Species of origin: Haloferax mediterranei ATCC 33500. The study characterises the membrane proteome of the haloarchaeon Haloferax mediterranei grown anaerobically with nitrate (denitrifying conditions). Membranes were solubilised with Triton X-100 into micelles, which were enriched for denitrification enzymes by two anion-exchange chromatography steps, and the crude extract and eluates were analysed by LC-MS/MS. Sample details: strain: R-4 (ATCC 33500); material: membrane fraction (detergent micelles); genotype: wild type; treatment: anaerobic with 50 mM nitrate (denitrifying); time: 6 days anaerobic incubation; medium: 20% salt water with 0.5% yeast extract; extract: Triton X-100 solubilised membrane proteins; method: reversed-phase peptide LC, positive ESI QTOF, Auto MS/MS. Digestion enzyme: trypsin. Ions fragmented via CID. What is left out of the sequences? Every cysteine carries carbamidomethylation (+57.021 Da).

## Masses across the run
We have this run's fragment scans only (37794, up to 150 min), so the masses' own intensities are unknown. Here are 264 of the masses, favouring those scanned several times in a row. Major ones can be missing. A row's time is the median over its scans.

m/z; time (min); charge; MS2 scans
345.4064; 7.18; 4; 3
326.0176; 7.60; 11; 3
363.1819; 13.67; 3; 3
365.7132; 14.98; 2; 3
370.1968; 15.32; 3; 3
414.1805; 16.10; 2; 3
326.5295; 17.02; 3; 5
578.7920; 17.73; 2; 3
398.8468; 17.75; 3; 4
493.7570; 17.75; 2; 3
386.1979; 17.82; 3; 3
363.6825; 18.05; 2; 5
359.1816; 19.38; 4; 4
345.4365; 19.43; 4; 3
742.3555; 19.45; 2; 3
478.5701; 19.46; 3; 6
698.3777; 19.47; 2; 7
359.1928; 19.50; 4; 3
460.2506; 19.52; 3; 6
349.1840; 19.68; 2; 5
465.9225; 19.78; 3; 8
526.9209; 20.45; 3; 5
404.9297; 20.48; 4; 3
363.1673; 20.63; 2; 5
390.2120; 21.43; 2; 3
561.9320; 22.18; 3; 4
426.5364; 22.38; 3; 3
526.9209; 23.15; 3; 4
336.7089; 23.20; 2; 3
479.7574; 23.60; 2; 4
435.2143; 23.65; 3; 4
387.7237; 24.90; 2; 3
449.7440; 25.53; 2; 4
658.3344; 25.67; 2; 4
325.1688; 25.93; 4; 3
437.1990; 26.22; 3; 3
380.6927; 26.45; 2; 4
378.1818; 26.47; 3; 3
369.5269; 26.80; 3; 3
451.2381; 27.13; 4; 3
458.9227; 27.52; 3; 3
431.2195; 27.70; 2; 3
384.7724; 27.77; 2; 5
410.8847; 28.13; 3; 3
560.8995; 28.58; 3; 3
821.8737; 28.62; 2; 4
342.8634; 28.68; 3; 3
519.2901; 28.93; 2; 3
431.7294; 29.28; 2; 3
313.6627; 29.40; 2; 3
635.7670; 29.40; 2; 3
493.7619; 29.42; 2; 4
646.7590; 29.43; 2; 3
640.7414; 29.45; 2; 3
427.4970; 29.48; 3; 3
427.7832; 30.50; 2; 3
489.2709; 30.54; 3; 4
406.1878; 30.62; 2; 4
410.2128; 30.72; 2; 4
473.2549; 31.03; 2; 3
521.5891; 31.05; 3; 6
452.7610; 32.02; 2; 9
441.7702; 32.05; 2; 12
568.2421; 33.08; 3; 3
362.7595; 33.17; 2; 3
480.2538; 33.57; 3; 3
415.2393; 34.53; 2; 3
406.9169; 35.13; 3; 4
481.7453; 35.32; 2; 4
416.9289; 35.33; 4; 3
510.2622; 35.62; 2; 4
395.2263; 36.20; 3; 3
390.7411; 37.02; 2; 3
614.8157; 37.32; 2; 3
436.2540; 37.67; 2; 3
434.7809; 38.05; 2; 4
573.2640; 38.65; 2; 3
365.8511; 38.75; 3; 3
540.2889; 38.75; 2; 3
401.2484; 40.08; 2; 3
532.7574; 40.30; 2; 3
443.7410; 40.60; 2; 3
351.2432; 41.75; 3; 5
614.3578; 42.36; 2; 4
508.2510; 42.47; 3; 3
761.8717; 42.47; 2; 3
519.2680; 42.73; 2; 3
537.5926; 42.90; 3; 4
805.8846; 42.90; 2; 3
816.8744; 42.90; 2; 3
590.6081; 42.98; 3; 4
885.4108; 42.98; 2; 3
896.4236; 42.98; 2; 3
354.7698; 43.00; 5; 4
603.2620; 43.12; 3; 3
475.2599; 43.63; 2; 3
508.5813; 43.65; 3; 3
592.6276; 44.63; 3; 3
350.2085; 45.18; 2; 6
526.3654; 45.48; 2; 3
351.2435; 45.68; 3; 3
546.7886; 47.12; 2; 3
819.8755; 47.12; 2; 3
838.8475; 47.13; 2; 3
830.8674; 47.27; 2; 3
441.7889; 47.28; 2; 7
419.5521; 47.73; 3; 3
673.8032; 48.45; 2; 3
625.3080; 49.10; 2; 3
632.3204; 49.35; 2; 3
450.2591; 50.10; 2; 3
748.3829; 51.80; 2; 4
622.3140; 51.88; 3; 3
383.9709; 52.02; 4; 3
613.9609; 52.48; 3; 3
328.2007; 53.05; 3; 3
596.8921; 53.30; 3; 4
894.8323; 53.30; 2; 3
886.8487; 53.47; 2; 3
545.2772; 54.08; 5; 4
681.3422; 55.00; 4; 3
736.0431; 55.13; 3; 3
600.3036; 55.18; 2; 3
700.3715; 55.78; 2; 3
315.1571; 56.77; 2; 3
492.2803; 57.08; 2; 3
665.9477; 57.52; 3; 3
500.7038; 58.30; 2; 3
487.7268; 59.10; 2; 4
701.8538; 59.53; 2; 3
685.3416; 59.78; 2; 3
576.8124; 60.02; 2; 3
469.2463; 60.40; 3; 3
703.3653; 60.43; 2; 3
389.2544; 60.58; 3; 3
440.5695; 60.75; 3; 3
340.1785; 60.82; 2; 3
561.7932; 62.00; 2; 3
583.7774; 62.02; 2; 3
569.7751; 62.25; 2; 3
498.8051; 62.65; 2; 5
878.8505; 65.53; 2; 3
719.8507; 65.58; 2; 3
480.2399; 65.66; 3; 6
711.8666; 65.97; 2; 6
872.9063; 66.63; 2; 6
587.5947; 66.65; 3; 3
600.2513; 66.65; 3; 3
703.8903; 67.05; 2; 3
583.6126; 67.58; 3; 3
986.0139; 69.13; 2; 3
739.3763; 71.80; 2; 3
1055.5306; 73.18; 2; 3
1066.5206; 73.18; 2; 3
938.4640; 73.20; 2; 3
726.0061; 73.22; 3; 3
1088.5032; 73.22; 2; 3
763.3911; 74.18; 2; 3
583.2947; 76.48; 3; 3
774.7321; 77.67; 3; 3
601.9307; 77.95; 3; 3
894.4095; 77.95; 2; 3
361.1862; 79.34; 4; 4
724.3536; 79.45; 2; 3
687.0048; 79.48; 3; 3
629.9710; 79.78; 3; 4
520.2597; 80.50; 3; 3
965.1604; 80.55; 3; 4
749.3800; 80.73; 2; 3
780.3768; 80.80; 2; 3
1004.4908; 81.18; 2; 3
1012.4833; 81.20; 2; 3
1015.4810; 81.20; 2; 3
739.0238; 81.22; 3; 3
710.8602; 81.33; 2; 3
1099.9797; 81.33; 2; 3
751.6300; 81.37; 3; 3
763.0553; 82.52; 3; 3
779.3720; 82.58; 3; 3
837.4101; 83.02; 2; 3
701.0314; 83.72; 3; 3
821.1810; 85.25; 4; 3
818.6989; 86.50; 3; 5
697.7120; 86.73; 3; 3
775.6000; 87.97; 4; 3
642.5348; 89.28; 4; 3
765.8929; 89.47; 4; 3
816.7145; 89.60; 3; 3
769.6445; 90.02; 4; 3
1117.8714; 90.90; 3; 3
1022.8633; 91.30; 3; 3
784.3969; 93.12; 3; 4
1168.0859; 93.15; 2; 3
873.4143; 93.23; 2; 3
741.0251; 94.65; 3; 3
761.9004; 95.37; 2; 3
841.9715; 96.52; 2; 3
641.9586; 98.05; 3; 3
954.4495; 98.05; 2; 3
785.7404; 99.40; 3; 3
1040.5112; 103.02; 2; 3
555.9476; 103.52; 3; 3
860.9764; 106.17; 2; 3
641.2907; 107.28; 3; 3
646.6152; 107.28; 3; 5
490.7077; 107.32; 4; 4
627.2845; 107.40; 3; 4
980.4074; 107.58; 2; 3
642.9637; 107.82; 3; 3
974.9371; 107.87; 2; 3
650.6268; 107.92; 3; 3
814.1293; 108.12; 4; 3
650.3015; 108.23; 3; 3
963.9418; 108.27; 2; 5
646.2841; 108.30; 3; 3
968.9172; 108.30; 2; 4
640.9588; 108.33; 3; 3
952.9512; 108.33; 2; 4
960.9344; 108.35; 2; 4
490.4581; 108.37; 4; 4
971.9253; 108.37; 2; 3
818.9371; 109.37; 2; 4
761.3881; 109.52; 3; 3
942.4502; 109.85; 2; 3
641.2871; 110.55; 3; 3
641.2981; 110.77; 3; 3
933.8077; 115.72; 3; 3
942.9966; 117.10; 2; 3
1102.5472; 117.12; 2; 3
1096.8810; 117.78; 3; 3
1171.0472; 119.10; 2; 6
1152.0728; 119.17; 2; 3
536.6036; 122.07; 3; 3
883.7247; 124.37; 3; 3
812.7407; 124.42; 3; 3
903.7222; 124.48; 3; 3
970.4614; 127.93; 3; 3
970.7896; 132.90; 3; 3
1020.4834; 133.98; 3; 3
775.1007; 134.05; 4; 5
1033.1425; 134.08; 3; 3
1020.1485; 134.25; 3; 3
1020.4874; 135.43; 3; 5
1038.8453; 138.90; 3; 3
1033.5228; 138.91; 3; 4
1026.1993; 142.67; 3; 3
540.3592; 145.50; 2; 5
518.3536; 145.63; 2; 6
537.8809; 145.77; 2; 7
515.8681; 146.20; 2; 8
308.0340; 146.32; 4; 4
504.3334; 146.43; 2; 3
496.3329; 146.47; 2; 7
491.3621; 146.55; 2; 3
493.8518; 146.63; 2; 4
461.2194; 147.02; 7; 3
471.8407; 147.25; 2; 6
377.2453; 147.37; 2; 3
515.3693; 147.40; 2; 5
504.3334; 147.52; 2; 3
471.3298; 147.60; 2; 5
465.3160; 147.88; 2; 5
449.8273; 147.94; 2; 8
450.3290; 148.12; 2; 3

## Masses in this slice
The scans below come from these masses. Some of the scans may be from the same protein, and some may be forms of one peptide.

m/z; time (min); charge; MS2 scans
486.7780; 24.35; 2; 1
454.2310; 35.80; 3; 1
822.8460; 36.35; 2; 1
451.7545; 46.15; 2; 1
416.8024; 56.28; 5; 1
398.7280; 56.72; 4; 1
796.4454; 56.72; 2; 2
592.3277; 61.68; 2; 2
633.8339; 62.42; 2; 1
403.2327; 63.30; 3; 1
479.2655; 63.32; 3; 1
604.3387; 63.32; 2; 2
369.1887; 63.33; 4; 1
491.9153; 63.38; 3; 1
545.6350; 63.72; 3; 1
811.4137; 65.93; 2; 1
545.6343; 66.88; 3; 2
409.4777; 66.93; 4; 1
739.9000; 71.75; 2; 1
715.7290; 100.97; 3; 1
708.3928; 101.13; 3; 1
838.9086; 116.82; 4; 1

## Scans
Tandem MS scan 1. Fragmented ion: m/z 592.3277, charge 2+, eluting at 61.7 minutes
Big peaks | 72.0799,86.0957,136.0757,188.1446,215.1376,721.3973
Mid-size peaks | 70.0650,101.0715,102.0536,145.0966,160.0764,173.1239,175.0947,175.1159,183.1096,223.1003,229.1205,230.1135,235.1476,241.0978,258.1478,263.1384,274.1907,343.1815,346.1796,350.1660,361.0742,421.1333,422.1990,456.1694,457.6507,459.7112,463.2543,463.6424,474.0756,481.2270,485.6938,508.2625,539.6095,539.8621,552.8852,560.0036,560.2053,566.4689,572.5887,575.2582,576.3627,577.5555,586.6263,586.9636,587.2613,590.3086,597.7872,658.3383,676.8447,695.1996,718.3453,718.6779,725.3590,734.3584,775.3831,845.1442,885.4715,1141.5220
Top hit: LSYVGGVYLGR - 60%
From: Copper ABC transporter permease (HFX_0864, I3R2X5), if the peptide is right
Fragment assignments: immonium V (72.0799); immonium L/I (86.0957); immonium Y (136.0757); y1 (175.1159); b2-H2O (183.1096); b3-H2O (346.1796); b4 (463.2543); y7 (721.3973)

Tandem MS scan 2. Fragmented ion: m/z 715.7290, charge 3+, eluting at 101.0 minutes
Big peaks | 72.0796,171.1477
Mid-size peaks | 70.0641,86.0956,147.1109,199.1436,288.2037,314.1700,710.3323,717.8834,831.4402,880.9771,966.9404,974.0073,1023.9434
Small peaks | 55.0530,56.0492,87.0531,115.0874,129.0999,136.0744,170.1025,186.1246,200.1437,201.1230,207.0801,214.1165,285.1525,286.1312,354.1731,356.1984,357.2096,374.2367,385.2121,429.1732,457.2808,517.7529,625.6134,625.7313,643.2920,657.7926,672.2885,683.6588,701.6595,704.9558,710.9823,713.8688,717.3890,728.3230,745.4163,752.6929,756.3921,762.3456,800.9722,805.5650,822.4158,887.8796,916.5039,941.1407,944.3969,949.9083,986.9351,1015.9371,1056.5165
Top hit: none found

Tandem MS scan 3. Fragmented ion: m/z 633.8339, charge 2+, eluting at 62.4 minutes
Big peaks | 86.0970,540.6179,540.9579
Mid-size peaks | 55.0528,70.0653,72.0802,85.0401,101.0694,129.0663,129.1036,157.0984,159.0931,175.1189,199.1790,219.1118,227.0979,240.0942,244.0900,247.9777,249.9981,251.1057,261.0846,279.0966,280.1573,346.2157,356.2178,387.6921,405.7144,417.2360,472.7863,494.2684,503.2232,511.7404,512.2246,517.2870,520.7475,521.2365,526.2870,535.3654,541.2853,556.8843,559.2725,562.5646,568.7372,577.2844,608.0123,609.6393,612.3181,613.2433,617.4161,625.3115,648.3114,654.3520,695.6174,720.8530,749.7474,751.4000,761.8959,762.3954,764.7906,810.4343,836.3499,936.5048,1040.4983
Top hit: ILEQEHGVWR - 98%
From: Succinate dehydrogenase (sdhB, I3R8D6)
Fragment assignments: immonium V (72.0802); immonium L/I (86.0970); immonium Q (101.0694); immonium W (159.0931); y1 (175.1189); a2 (199.1790); b3 (356.2178); y8-H2O 2+ (511.7404); y4 (517.2870); y8 2+ (520.7475); y9 2+ (577.2844); precursor-NH3 2+ (625.3115); y5 (654.3520); y8 (1040.4983)

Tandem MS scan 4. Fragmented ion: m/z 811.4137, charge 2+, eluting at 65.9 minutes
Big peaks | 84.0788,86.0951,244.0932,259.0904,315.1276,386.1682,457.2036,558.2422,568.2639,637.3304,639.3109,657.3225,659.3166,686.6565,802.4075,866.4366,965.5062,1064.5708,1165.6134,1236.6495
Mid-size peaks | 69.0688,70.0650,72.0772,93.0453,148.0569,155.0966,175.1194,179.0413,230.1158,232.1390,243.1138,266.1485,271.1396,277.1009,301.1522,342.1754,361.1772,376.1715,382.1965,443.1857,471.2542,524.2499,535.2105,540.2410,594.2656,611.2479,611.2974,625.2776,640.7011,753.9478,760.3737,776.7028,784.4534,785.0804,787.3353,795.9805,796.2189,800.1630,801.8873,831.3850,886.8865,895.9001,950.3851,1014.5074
Top hit: DAGAAATVVGTALYEGR - 99%
From: 1-(5-phosphoribosyl)-5-[(5-phosphoribosylamino)methylideneamino] imidazole-4-carboxamide isomerase (hisA, I3R8T5)
Fragment assignments: immonium L/I (86.0951); y1 (175.1194); y2 (232.1390); b3 (244.0932); internal-AGAA (271.1396); b4 (315.1276); y3 (361.1772); b5 (386.1682); b6 (457.2036); y4 (524.2499); b7-H2O (540.2410); b7 (558.2422); y5 (637.3304); b8-H2O (639.3109); b8 (657.3225); precursor-H2O 2+ (802.4075); y8 (866.4366); y9 (965.5062); y10 (1064.5708); y11 (1165.6134); y12 (1236.6495)

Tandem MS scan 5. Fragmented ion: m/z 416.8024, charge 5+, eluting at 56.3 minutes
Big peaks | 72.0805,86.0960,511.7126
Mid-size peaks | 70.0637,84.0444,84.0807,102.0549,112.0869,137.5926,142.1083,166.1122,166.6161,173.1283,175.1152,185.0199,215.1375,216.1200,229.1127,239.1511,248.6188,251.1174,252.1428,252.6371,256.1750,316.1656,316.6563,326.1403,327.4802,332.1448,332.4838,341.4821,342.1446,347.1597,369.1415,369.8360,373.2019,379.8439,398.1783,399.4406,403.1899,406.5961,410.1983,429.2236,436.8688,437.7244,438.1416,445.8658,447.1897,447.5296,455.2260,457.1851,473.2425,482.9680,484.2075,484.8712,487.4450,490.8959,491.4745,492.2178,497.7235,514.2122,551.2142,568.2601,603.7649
Top hit: no peptide assigned

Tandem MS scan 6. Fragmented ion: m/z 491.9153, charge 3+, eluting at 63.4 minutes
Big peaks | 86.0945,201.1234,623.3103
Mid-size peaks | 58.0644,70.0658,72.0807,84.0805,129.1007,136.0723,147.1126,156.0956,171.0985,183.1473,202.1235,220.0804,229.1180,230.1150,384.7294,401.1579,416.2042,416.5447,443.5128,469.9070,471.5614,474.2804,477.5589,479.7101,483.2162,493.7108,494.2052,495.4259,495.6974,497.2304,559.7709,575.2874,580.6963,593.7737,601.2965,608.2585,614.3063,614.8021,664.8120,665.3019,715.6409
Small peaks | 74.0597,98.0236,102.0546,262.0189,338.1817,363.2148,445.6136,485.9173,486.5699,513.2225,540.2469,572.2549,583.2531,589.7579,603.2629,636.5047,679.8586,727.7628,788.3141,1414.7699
Top hit: no confident match

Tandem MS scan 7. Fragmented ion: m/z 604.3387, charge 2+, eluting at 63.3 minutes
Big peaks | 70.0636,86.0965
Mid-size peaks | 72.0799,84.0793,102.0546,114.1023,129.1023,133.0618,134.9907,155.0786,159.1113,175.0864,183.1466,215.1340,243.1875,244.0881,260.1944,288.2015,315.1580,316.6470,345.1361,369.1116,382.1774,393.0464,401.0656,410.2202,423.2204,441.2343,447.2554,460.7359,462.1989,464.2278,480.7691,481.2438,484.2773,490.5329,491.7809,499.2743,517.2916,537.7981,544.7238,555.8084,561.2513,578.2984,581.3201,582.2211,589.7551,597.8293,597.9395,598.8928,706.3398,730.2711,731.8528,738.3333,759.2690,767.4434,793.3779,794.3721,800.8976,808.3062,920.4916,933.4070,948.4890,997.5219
Top hit: PLTEHIQELK - 98%
From: Succinate dehydrogenase (sdhB, I3R8D6)
Fragment assignments: immonium P (70.0636); immonium K-NH3 (84.0793); immonium L/I (86.0965); immonium E (102.0546); y1-H2O (129.1023); a2 (183.1466); y2 (260.1944); b7 2+ (410.2202); b4-H2O (423.2204); b4 (441.2343); internal-IQEL (484.2773); y8 2+ (499.2743); y4 (517.2916); y9 2+ (555.8084); b5 (578.2984); y6 (767.4434); b8 (948.4890); y8 (997.5219)

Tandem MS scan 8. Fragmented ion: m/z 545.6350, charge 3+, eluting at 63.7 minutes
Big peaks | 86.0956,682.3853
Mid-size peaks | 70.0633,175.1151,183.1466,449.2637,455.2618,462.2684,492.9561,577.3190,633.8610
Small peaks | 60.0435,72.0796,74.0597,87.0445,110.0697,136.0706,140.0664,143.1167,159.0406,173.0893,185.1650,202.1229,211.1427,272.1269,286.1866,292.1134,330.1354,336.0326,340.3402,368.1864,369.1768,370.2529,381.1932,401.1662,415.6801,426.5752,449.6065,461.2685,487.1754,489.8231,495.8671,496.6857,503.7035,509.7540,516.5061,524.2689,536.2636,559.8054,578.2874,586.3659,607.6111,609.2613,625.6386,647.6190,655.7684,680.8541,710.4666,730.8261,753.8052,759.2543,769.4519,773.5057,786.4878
Top hit: [+43.0058]-DIPLTEHIQELKR - 85%
From: Succinate dehydrogenase (sdhB, I3R8D6)
Fragment assignments: immonium P (70.0633); immonium T (74.0597); immonium L/I (86.0956); immonium H (110.0697); b1 (159.0406); internal-IP (211.1427); b2 (272.1269); y2-NH3 (286.1866); b3 (369.1768); y11 3+ (455.2618); y7 2+ (462.2684); y12 3+ (492.9561); y9 2+ (577.3190); y10 2+ (633.8610); y11 2+ (682.3853); y6-NH3 (769.4519); y6 (786.4878)

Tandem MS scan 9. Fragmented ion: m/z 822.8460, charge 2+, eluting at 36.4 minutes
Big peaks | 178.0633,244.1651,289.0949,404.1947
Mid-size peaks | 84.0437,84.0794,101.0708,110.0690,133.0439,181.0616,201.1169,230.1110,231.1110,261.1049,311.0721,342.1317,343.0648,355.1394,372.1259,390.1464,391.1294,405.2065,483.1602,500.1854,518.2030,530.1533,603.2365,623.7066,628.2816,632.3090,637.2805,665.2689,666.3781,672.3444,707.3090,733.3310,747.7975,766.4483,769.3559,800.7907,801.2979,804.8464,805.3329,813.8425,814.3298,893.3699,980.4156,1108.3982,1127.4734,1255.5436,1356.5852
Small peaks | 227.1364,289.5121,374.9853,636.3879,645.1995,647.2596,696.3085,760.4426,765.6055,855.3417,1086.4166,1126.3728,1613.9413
Top hit: CQTQFSCTEVCPK - 99%
From: Succinate dehydrogenase (sdhB, I3R8D6)
Fragment assignments: immonium E-H2O (84.0437); immonium K-NH3 (84.0794); immonium Q (101.0708); a1 (133.0439); y2-NH3 (227.1364); internal-QT (230.1110); y2 (244.1651); a2 (261.1049); b2 (289.0949); b3 (390.1464); internal-CTE (391.1294); y3 (404.1947); b4-H2O (500.1854); b4 (518.2030); y10 2+ (628.2816); y5 (632.3090); b5-H2O (647.2596); b5 (665.2689); precursor-H2O 2+ (813.8425); precursor-NH3 2+ (814.3298); y7 (893.3699); y8 (980.4156); y9 (1127.4734); y10 (1255.5436); y11 (1356.5852)

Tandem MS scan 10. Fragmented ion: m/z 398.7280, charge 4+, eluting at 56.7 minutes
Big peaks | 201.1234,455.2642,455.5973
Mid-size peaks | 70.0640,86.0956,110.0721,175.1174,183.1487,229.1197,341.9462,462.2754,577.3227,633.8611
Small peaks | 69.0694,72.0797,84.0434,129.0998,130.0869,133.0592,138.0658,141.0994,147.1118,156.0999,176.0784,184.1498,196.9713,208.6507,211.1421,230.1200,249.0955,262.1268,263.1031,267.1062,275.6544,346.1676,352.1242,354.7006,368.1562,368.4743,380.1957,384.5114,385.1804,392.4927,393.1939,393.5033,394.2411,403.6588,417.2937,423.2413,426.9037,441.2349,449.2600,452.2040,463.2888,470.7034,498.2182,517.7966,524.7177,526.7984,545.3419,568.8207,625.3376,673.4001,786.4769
Relative to scan 8, this peptide measures about 43.00 Da lighter. The peaks in common include scan 8's y6, y7 2+, y9 2+, y10 2+ and y11 3+. Moved by the same mass: that scan's b2 to 229.1197.
Top hit: DIPLTEHIQELKR - 99%
From: Succinate dehydrogenase (sdhB, I3R8D6)
Fragment assignments: immonium P (70.0640); immonium E-H2O (84.0434); immonium L/I (86.0956); immonium H (110.0721); y1 (175.1174); a2 (201.1234); y3 2+ (208.6507); b2 (229.1197); internal-TEH (368.1562); internal-EHI (380.1957); internal-PLTE (441.2349); y11 3+ (455.2642); y11 3+ iso1 (455.5973); y7 2+ (462.2754); y8-H2O 2+ (517.7966); y8 2+ (526.7984); y4 (545.3419); y9 2+ (577.3227); y10-NH3 2+ (625.3376); y10 2+ (633.8611); y5 (673.4001); y6 (786.4769)

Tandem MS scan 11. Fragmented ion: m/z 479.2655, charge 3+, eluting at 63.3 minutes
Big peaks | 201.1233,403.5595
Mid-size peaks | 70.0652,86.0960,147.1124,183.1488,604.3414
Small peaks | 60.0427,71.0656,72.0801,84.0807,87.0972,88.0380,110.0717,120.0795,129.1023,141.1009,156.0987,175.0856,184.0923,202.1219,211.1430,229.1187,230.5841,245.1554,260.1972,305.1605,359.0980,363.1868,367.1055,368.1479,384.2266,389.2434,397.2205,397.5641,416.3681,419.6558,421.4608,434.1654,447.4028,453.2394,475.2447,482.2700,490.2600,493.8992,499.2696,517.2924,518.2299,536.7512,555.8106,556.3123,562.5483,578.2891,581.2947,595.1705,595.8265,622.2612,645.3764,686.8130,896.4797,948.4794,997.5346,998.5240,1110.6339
Relative to scan 10, the neutral mass is about 156.11 Da lighter. The peaks in common include scan 10's b2. Shifted by that mass, divided by the ion's charge: scan 10's y4 to 389.2434 (y3 here), y5 to 517.2924 (y4 here), y7 2+ to 384.2266 (y6 2+ here), y9 2+ to 499.2696 (y8 2+ here), y10 2+ to 555.8106 (y9 2+ here).
Top hit: DIPLTEHIQELK - 99%
From: Succinate dehydrogenase (sdhB, I3R8D6)
Fragment assignments: immonium P (70.0652); immonium K-NH3 (84.0807); immonium L/I (86.0960); a1 (88.0380); immonium H (110.0717); y1-H2O (129.1023); y1 (147.1124); internal-IP-CO (183.1488); a2 (201.1233); internal-IP (211.1430); b2 (229.1187); y2 (260.1972); y6 2+ (384.2266); y3 (389.2434); y8-H2O 2+ (490.2600); y8 2+ (499.2696); y4 (517.2924); y9 2+ (555.8106); y9 2+ iso1 (556.3123); y10-NH3 2+ (595.8265); y10 2+ (604.3414); y7 (896.4797); y8 (997.5346); y9 (1110.6339)

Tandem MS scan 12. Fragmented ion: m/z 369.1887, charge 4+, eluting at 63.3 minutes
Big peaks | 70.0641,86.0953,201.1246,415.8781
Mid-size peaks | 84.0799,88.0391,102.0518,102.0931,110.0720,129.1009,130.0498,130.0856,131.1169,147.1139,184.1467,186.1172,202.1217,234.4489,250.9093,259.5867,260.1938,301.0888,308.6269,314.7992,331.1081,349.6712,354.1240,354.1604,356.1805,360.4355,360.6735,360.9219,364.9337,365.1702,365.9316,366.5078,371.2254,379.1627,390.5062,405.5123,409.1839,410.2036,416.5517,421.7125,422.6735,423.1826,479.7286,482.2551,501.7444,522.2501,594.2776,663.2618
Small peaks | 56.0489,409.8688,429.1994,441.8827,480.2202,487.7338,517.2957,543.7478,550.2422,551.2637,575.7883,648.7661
Top hit: DIPLTEHIQELK and a calcium ion in place of two protons (+37.947 Da), position not fixed by the fragments - 40%
From: Succinate dehydrogenase (sdhB, I3R8D6), if the peptide is right
Fragment assignments: immonium P (70.0641); immonium K-NH3 (84.0799); immonium L/I (86.0953); a1 (88.0391); immonium H (110.0720); y1-H2O (129.1009); y1-NH3 (130.0856); y1 (147.1139); y3-H2O 2+ (186.1172); a2 (201.1246); y2 (260.1938); precursor-NH3 4+ (364.9337); y3-H2O (371.2254); y10 3+ (415.8781); b7 2+ (422.6735); y4 (517.2957)

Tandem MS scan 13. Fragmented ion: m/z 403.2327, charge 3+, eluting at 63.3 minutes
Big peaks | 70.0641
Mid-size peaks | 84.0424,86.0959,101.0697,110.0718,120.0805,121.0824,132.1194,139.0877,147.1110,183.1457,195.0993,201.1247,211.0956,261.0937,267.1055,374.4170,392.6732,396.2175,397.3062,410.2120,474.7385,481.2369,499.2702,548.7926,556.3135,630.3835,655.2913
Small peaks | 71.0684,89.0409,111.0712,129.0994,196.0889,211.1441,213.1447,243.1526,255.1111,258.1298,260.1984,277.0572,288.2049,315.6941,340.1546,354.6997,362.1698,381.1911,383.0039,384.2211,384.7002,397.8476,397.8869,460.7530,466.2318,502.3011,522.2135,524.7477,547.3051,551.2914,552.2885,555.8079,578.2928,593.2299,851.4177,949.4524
The same neutral mass as scan 7, at another charge and at about the same time. Shared peaks include that scan's b5, y2, y8 2+ and y9 2+.
Top hit: PLTEHIQELK - 90%
From: Succinate dehydrogenase (sdhB, I3R8D6)
Fragment assignments: immonium P (70.0641); immonium P iso1 (71.0684); immonium L/I (86.0959); immonium Q (101.0697); immonium H (110.0718); y1 (147.1110); a2 (183.1457); b2 (211.1441); y2 (260.1984); y5 2+ (315.6941); y6 2+ (384.2211); b8-NH3 2+ (466.2318); b8 2+ (474.7385); internal-LTEH (481.2369); y8 2+ (499.2702); y9-NH3 2+ (547.3051); y9 2+ (555.8079); b5 (578.2928); y5 (630.3835)

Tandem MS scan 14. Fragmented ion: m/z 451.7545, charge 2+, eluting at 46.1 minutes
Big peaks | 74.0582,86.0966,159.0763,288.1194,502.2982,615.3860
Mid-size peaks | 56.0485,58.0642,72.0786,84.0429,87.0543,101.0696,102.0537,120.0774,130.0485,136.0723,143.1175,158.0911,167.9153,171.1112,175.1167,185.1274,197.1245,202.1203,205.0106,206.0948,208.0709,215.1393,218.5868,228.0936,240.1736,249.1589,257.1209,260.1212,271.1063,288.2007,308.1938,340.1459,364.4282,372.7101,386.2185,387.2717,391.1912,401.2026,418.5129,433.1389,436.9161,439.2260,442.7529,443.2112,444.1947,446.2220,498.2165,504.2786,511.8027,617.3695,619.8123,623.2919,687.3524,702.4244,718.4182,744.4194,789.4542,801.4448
Top hit: TGELDVLR - 99%
From: Copper ABC transporter permease (HFX_0864, I3R2X5)
Fragment assignments: immonium V (72.0786); immonium E-H2O (84.0429); immonium L/I (86.0966); immonium E (102.0537); y1-NH3 (158.0911); b2 (159.0763); y1 (175.1167); a3 (260.1212); b3 (288.1194); y2 (288.2007); y5 2+ (308.1938); y6 2+ (372.7101); y3 (387.2717); b4 (401.2026); precursor-H2O 2+ (442.7529); b5-H2O (498.2165); y4 (502.2982); y5 (615.3860); y6 (744.4194); y7 (801.4448)

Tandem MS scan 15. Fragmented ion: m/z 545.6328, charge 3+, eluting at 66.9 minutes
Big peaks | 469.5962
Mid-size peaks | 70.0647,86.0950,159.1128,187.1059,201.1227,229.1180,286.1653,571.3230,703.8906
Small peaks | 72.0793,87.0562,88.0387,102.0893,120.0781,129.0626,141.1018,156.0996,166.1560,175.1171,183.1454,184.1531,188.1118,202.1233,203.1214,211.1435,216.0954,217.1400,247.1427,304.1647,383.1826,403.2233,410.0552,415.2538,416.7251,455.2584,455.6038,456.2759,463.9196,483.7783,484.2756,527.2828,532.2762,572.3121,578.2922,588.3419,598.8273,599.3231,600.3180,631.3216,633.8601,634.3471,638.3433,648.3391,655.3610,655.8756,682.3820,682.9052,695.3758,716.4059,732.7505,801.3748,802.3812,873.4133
Against scan 10, the neutral mass is about 42.99 Da heavier. Recurring here: that scan's b2 and y1. Shifted by that mass, divided by the ion's charge: that scan's y4 to 588.3419, y5 to 716.4059, y7 2+ to 483.7783, y9 2+ to 598.8273, y10 2+ to 655.3610.
Top hit: DIPLTEHIQELK[+43.0058]R - 70%
From: Succinate dehydrogenase (sdhB, I3R8D6), if the peptide is right
Fragment assignments: immonium P (70.0647); immonium L/I (86.0950); a1 (88.0387); y1 (175.1171); a2 (201.1227); internal-IP (211.1435); b2 (229.1180); y4-NH3 2+ (286.1653); y6 2+ (415.2538); y11 3+ (469.5962); y7 2+ (483.7783); internal-IQEL (484.2756); y4-NH3 (571.3230); internal-PLTEH (578.2922); y4 (588.3419); y9 2+ (598.8273); y10 2+ (655.3610); y11-NH3 2+ (695.3758); y11 2+ (703.8906); y5 (716.4059)

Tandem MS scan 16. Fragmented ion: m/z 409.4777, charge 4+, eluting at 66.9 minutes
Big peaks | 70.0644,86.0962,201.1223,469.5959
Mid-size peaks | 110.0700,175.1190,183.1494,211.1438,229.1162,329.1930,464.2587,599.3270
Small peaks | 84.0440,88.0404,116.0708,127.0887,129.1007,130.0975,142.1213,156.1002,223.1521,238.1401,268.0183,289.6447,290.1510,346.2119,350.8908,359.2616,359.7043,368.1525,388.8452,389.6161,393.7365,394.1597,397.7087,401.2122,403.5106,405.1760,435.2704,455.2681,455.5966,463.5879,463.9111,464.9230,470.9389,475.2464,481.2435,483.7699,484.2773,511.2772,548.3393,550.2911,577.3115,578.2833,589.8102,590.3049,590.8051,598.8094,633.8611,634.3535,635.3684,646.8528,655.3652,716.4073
Top hit: DIPLTEHIQELK[+43.0058]R - 25%
From: Succinate dehydrogenase (sdhB, I3R8D6), if the peptide is right
Fragment assignments: immonium P (70.0644); immonium E-H2O (84.0440); immonium L/I (86.0962); a1 (88.0404); immonium H (110.0700); y1 (175.1190); internal-IP-CO (183.1494); a2 (201.1223); internal-IP (211.1438); b2 (229.1162); y2-NH3 (329.1930); y11 3+ (469.5959); internal-LTEH (481.2435); y7 2+ (483.7699); internal-IQEL (484.2773); y9-H2O 2+ (589.8102); y9-NH3 2+ (590.3049); y9-NH3 2+ iso1 (590.8051); y10-NH3 2+ (646.8528); y10 2+ (655.3652); y5 (716.4073)

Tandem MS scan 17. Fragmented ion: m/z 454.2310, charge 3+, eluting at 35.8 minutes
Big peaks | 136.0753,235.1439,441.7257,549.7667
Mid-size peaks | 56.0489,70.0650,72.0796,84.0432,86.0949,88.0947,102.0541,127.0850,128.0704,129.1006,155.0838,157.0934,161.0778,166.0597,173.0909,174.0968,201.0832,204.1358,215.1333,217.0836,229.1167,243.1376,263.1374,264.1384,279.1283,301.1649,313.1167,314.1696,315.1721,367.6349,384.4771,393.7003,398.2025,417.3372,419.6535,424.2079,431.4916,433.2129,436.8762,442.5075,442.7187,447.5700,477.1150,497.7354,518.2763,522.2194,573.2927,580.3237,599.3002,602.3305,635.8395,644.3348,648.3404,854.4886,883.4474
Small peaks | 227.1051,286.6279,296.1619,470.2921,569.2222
Top hit: YVSEPHAEIGMK - 90%
From: Halocyanin (hcpA, I3RAN0)
Fragment assignments: immonium P (70.0650); immonium V (72.0796); immonium E-H2O (84.0432); immonium L/I (86.0949); immonium E (102.0541); y1-H2O (129.1006); immonium Y (136.0753); a2 (235.1439); b2 (263.1374); internal-AEI-H2O (296.1619); internal-AEI (314.1696); y8-NH3 2+ (433.2129); y8 2+ (441.7257); y9-NH3 2+ (497.7354); y10 2+ (549.7667); y11 2+ (599.3002); y6 (648.3404)

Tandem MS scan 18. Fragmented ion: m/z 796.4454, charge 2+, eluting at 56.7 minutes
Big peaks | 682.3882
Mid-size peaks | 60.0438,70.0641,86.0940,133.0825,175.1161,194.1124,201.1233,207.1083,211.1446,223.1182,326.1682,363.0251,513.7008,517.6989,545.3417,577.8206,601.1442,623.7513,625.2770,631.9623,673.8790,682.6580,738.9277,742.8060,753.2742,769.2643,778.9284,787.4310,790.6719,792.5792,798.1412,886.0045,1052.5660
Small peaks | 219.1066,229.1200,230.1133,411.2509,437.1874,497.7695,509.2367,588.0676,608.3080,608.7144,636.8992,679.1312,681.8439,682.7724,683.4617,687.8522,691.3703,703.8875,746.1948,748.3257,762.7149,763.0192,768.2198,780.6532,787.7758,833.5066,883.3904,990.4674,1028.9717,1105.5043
The same neutral mass as scan 10, in a different charge state and at about the same time. Recurring here: scan 10's b2, y1 and y4.
Top hit: DIPLTEHIQELKR - 99%
From: Succinate dehydrogenase (sdhB, I3R8D6)
Fragment assignments: immonium P (70.0641); immonium L/I (86.0940); y1 (175.1161); a2 (201.1233); b2 (229.1200); b3 (326.1682); y4 (545.3417); y11-NH3 2+ (673.8790); y11 2+ (682.3882); internal-PLTEHI (691.3703); y12 2+ (738.9277); precursor-H2O 2+ (787.4310); y8 (1052.5660)

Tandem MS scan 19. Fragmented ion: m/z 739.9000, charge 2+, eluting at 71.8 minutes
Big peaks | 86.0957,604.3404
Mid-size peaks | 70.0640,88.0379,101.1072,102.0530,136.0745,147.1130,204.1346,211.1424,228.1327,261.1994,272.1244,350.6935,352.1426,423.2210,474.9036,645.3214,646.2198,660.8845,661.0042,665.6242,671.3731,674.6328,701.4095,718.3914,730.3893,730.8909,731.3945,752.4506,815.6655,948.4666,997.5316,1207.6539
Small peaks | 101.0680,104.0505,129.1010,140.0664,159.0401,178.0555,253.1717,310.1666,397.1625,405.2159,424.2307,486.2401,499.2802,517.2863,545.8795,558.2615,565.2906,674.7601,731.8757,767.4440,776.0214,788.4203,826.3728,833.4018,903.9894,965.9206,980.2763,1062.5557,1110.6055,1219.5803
Compared with scan 11, this peptide measures about 43.01 Da heavier. Shared peaks include scan 11's y1, y8 and y10 2+. Shifted by that mass: that scan's b2 to 272.1244.
Top hit: [+43.0058]-DIPLTEHIQELK - 80%
From: Succinate dehydrogenase (sdhB, I3R8D6), if the peptide is right
Fragment assignments: immonium P (70.0640); immonium L/I (86.0957); immonium D (88.0379); immonium K (101.1072); y1-H2O (129.1010); y1 (147.1130); b1 (159.0401); internal-IP (211.1424); b2 (272.1244); y4-H2O (499.2802); b5-H2O (565.2906); y10 2+ (604.3404); y11 2+ (660.8845); precursor-H2O 2+ (730.8909); precursor-NH3 2+ (731.3945); y6 (767.4440); y8 (997.5316); y9 (1110.6055); y10 (1207.6539); b10 (1219.5803)

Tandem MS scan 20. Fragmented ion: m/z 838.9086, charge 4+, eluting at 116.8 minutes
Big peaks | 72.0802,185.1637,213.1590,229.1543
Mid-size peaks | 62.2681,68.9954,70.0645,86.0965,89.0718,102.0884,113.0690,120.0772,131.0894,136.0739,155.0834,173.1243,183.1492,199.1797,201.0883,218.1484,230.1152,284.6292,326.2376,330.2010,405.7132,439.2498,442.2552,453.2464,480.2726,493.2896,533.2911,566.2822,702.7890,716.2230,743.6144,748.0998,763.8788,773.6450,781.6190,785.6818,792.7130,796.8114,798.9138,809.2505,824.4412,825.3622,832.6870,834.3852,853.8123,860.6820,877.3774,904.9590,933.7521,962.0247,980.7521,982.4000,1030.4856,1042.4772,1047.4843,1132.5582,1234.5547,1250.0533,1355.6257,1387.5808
Top hit: unidentified

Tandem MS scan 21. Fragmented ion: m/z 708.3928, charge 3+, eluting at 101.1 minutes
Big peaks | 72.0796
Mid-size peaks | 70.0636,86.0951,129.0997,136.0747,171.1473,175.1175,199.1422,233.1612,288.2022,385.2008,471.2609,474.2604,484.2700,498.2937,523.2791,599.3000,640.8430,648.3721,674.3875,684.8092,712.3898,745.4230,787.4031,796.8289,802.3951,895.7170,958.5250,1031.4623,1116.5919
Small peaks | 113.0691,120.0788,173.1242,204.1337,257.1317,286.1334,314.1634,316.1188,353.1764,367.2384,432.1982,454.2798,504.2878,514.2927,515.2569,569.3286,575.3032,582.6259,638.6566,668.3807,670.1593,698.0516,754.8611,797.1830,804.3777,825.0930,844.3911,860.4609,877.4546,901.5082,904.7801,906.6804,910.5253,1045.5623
Top hit: VVDAVDIPVVASGGVASLADIR - 99%
From: 1-(5-phosphoribosyl)-5-[(5-phosphoribosylamino)methylideneamino] imidazole-4-carboxamide isomerase (hisA, I3R8T5)
Fragment assignments: immonium P (70.0636); immonium V (72.0796); immonium L/I (86.0951); a2 (171.1473); y1 (175.1175); b2 (199.1422); y2 (288.2022); b3 (314.1634); b4 (385.2008); y10-NH3 2+ (471.2609); y4 (474.2604); b5 (484.2700); y11 2+ (523.2791); y5-H2O (569.3286); b6 (599.3000); y6 (674.3875); b7 (712.3898); y7 (745.4230); y9 (901.5082); y10 (958.5250); y11 (1045.5623); y12 (1116.5919)

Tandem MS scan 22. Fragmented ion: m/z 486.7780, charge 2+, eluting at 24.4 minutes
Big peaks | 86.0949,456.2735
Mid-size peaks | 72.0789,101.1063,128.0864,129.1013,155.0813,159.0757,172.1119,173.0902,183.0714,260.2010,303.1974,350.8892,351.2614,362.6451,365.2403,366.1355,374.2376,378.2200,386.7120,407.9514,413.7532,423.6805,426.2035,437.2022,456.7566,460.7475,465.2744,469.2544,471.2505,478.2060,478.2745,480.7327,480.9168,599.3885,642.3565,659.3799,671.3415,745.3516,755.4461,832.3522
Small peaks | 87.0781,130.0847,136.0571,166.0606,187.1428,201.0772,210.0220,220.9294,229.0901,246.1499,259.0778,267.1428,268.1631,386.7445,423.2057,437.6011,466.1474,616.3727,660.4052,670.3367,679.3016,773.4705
Top hit: EAIK[+43.0058]NNLK - 90%
From: Succinate dehydrogenase (sdhB, I3R8D6)
Fragment assignments: immonium L/I (86.0949); immonium K (101.1063); y1-H2O (129.1013); y1-NH3 (130.0847); a2 (173.0902); y2 (260.2010); y3 (374.2376); y6-NH3 2+ (378.2200); y6 2+ (386.7445); y4-NH3 (471.2505); y5-NH3 (642.3565); y5 (659.3799); y6-NH3 (755.4461)

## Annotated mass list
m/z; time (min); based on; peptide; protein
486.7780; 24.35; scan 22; EAIK[+43.0058]NNLK; sdhB
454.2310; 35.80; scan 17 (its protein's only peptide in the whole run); YVSEPHAEIGMK; hcpA (rests on one peptide)
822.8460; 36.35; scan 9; CQTQFSCTEVCPK; sdhB
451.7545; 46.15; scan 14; TGELDVLR; Copper ABC transporter permease (I3R2X5)
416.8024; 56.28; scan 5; unknown; -
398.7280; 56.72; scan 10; DIPLTEHIQELKR; sdhB
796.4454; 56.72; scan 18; DIPLTEHIQELKR; sdhB
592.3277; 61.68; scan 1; LSYVGGVYLGR (uncertain); Copper ABC transporter permease (I3R2X5), if the peptide is right
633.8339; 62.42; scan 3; ILEQEHGVWR; sdhB
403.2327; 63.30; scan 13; PLTEHIQELK; sdhB
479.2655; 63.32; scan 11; DIPLTEHIQELK; sdhB
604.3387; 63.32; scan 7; PLTEHIQELK; sdhB
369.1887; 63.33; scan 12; DIPLTEHIQELK + a calcium ion in place of two protons (+37.947 Da) (site open) (only a guess); sdhB, if the peptide is right
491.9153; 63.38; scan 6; unknown; -
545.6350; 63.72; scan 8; [+43.0058]-DIPLTEHIQELKR; sdhB
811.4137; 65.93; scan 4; DAGAAATVVGTALYEGR; hisA
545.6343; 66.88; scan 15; DIPLTEHIQELK[+43.0058]R (uncertain); sdhB, if the peptide is right
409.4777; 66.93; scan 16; DIPLTEHIQELK[+43.0058]R (only a guess); sdhB, if the peptide is right
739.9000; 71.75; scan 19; [+43.0058]-DIPLTEHIQELK (uncertain); sdhB, if the peptide is right
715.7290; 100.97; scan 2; unknown; -
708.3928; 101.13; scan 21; VVDAVDIPVVASGGVASLADIR; hisA
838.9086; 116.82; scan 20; unknown; -

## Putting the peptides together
- Scans 3, 7, 8, 9, 10, 11, 13, 18 and 22: 6 peptides of Succinate dehydrogenase (sdhB, I3R8D6). These scans cover residues 248-291 of its 293 residues. Scans 12, 15, 16 and 19 may belong here too.
- Scans 4 and 21: 2 peptides of 1-(5-phosphoribosyl)-5-[(5-phosphoribosylamino)methylideneamino] imidazole-4-carboxamide isomerase (hisA, I3R8T5). These scans cover residues 188-209 and 213-229 of its 238 residues.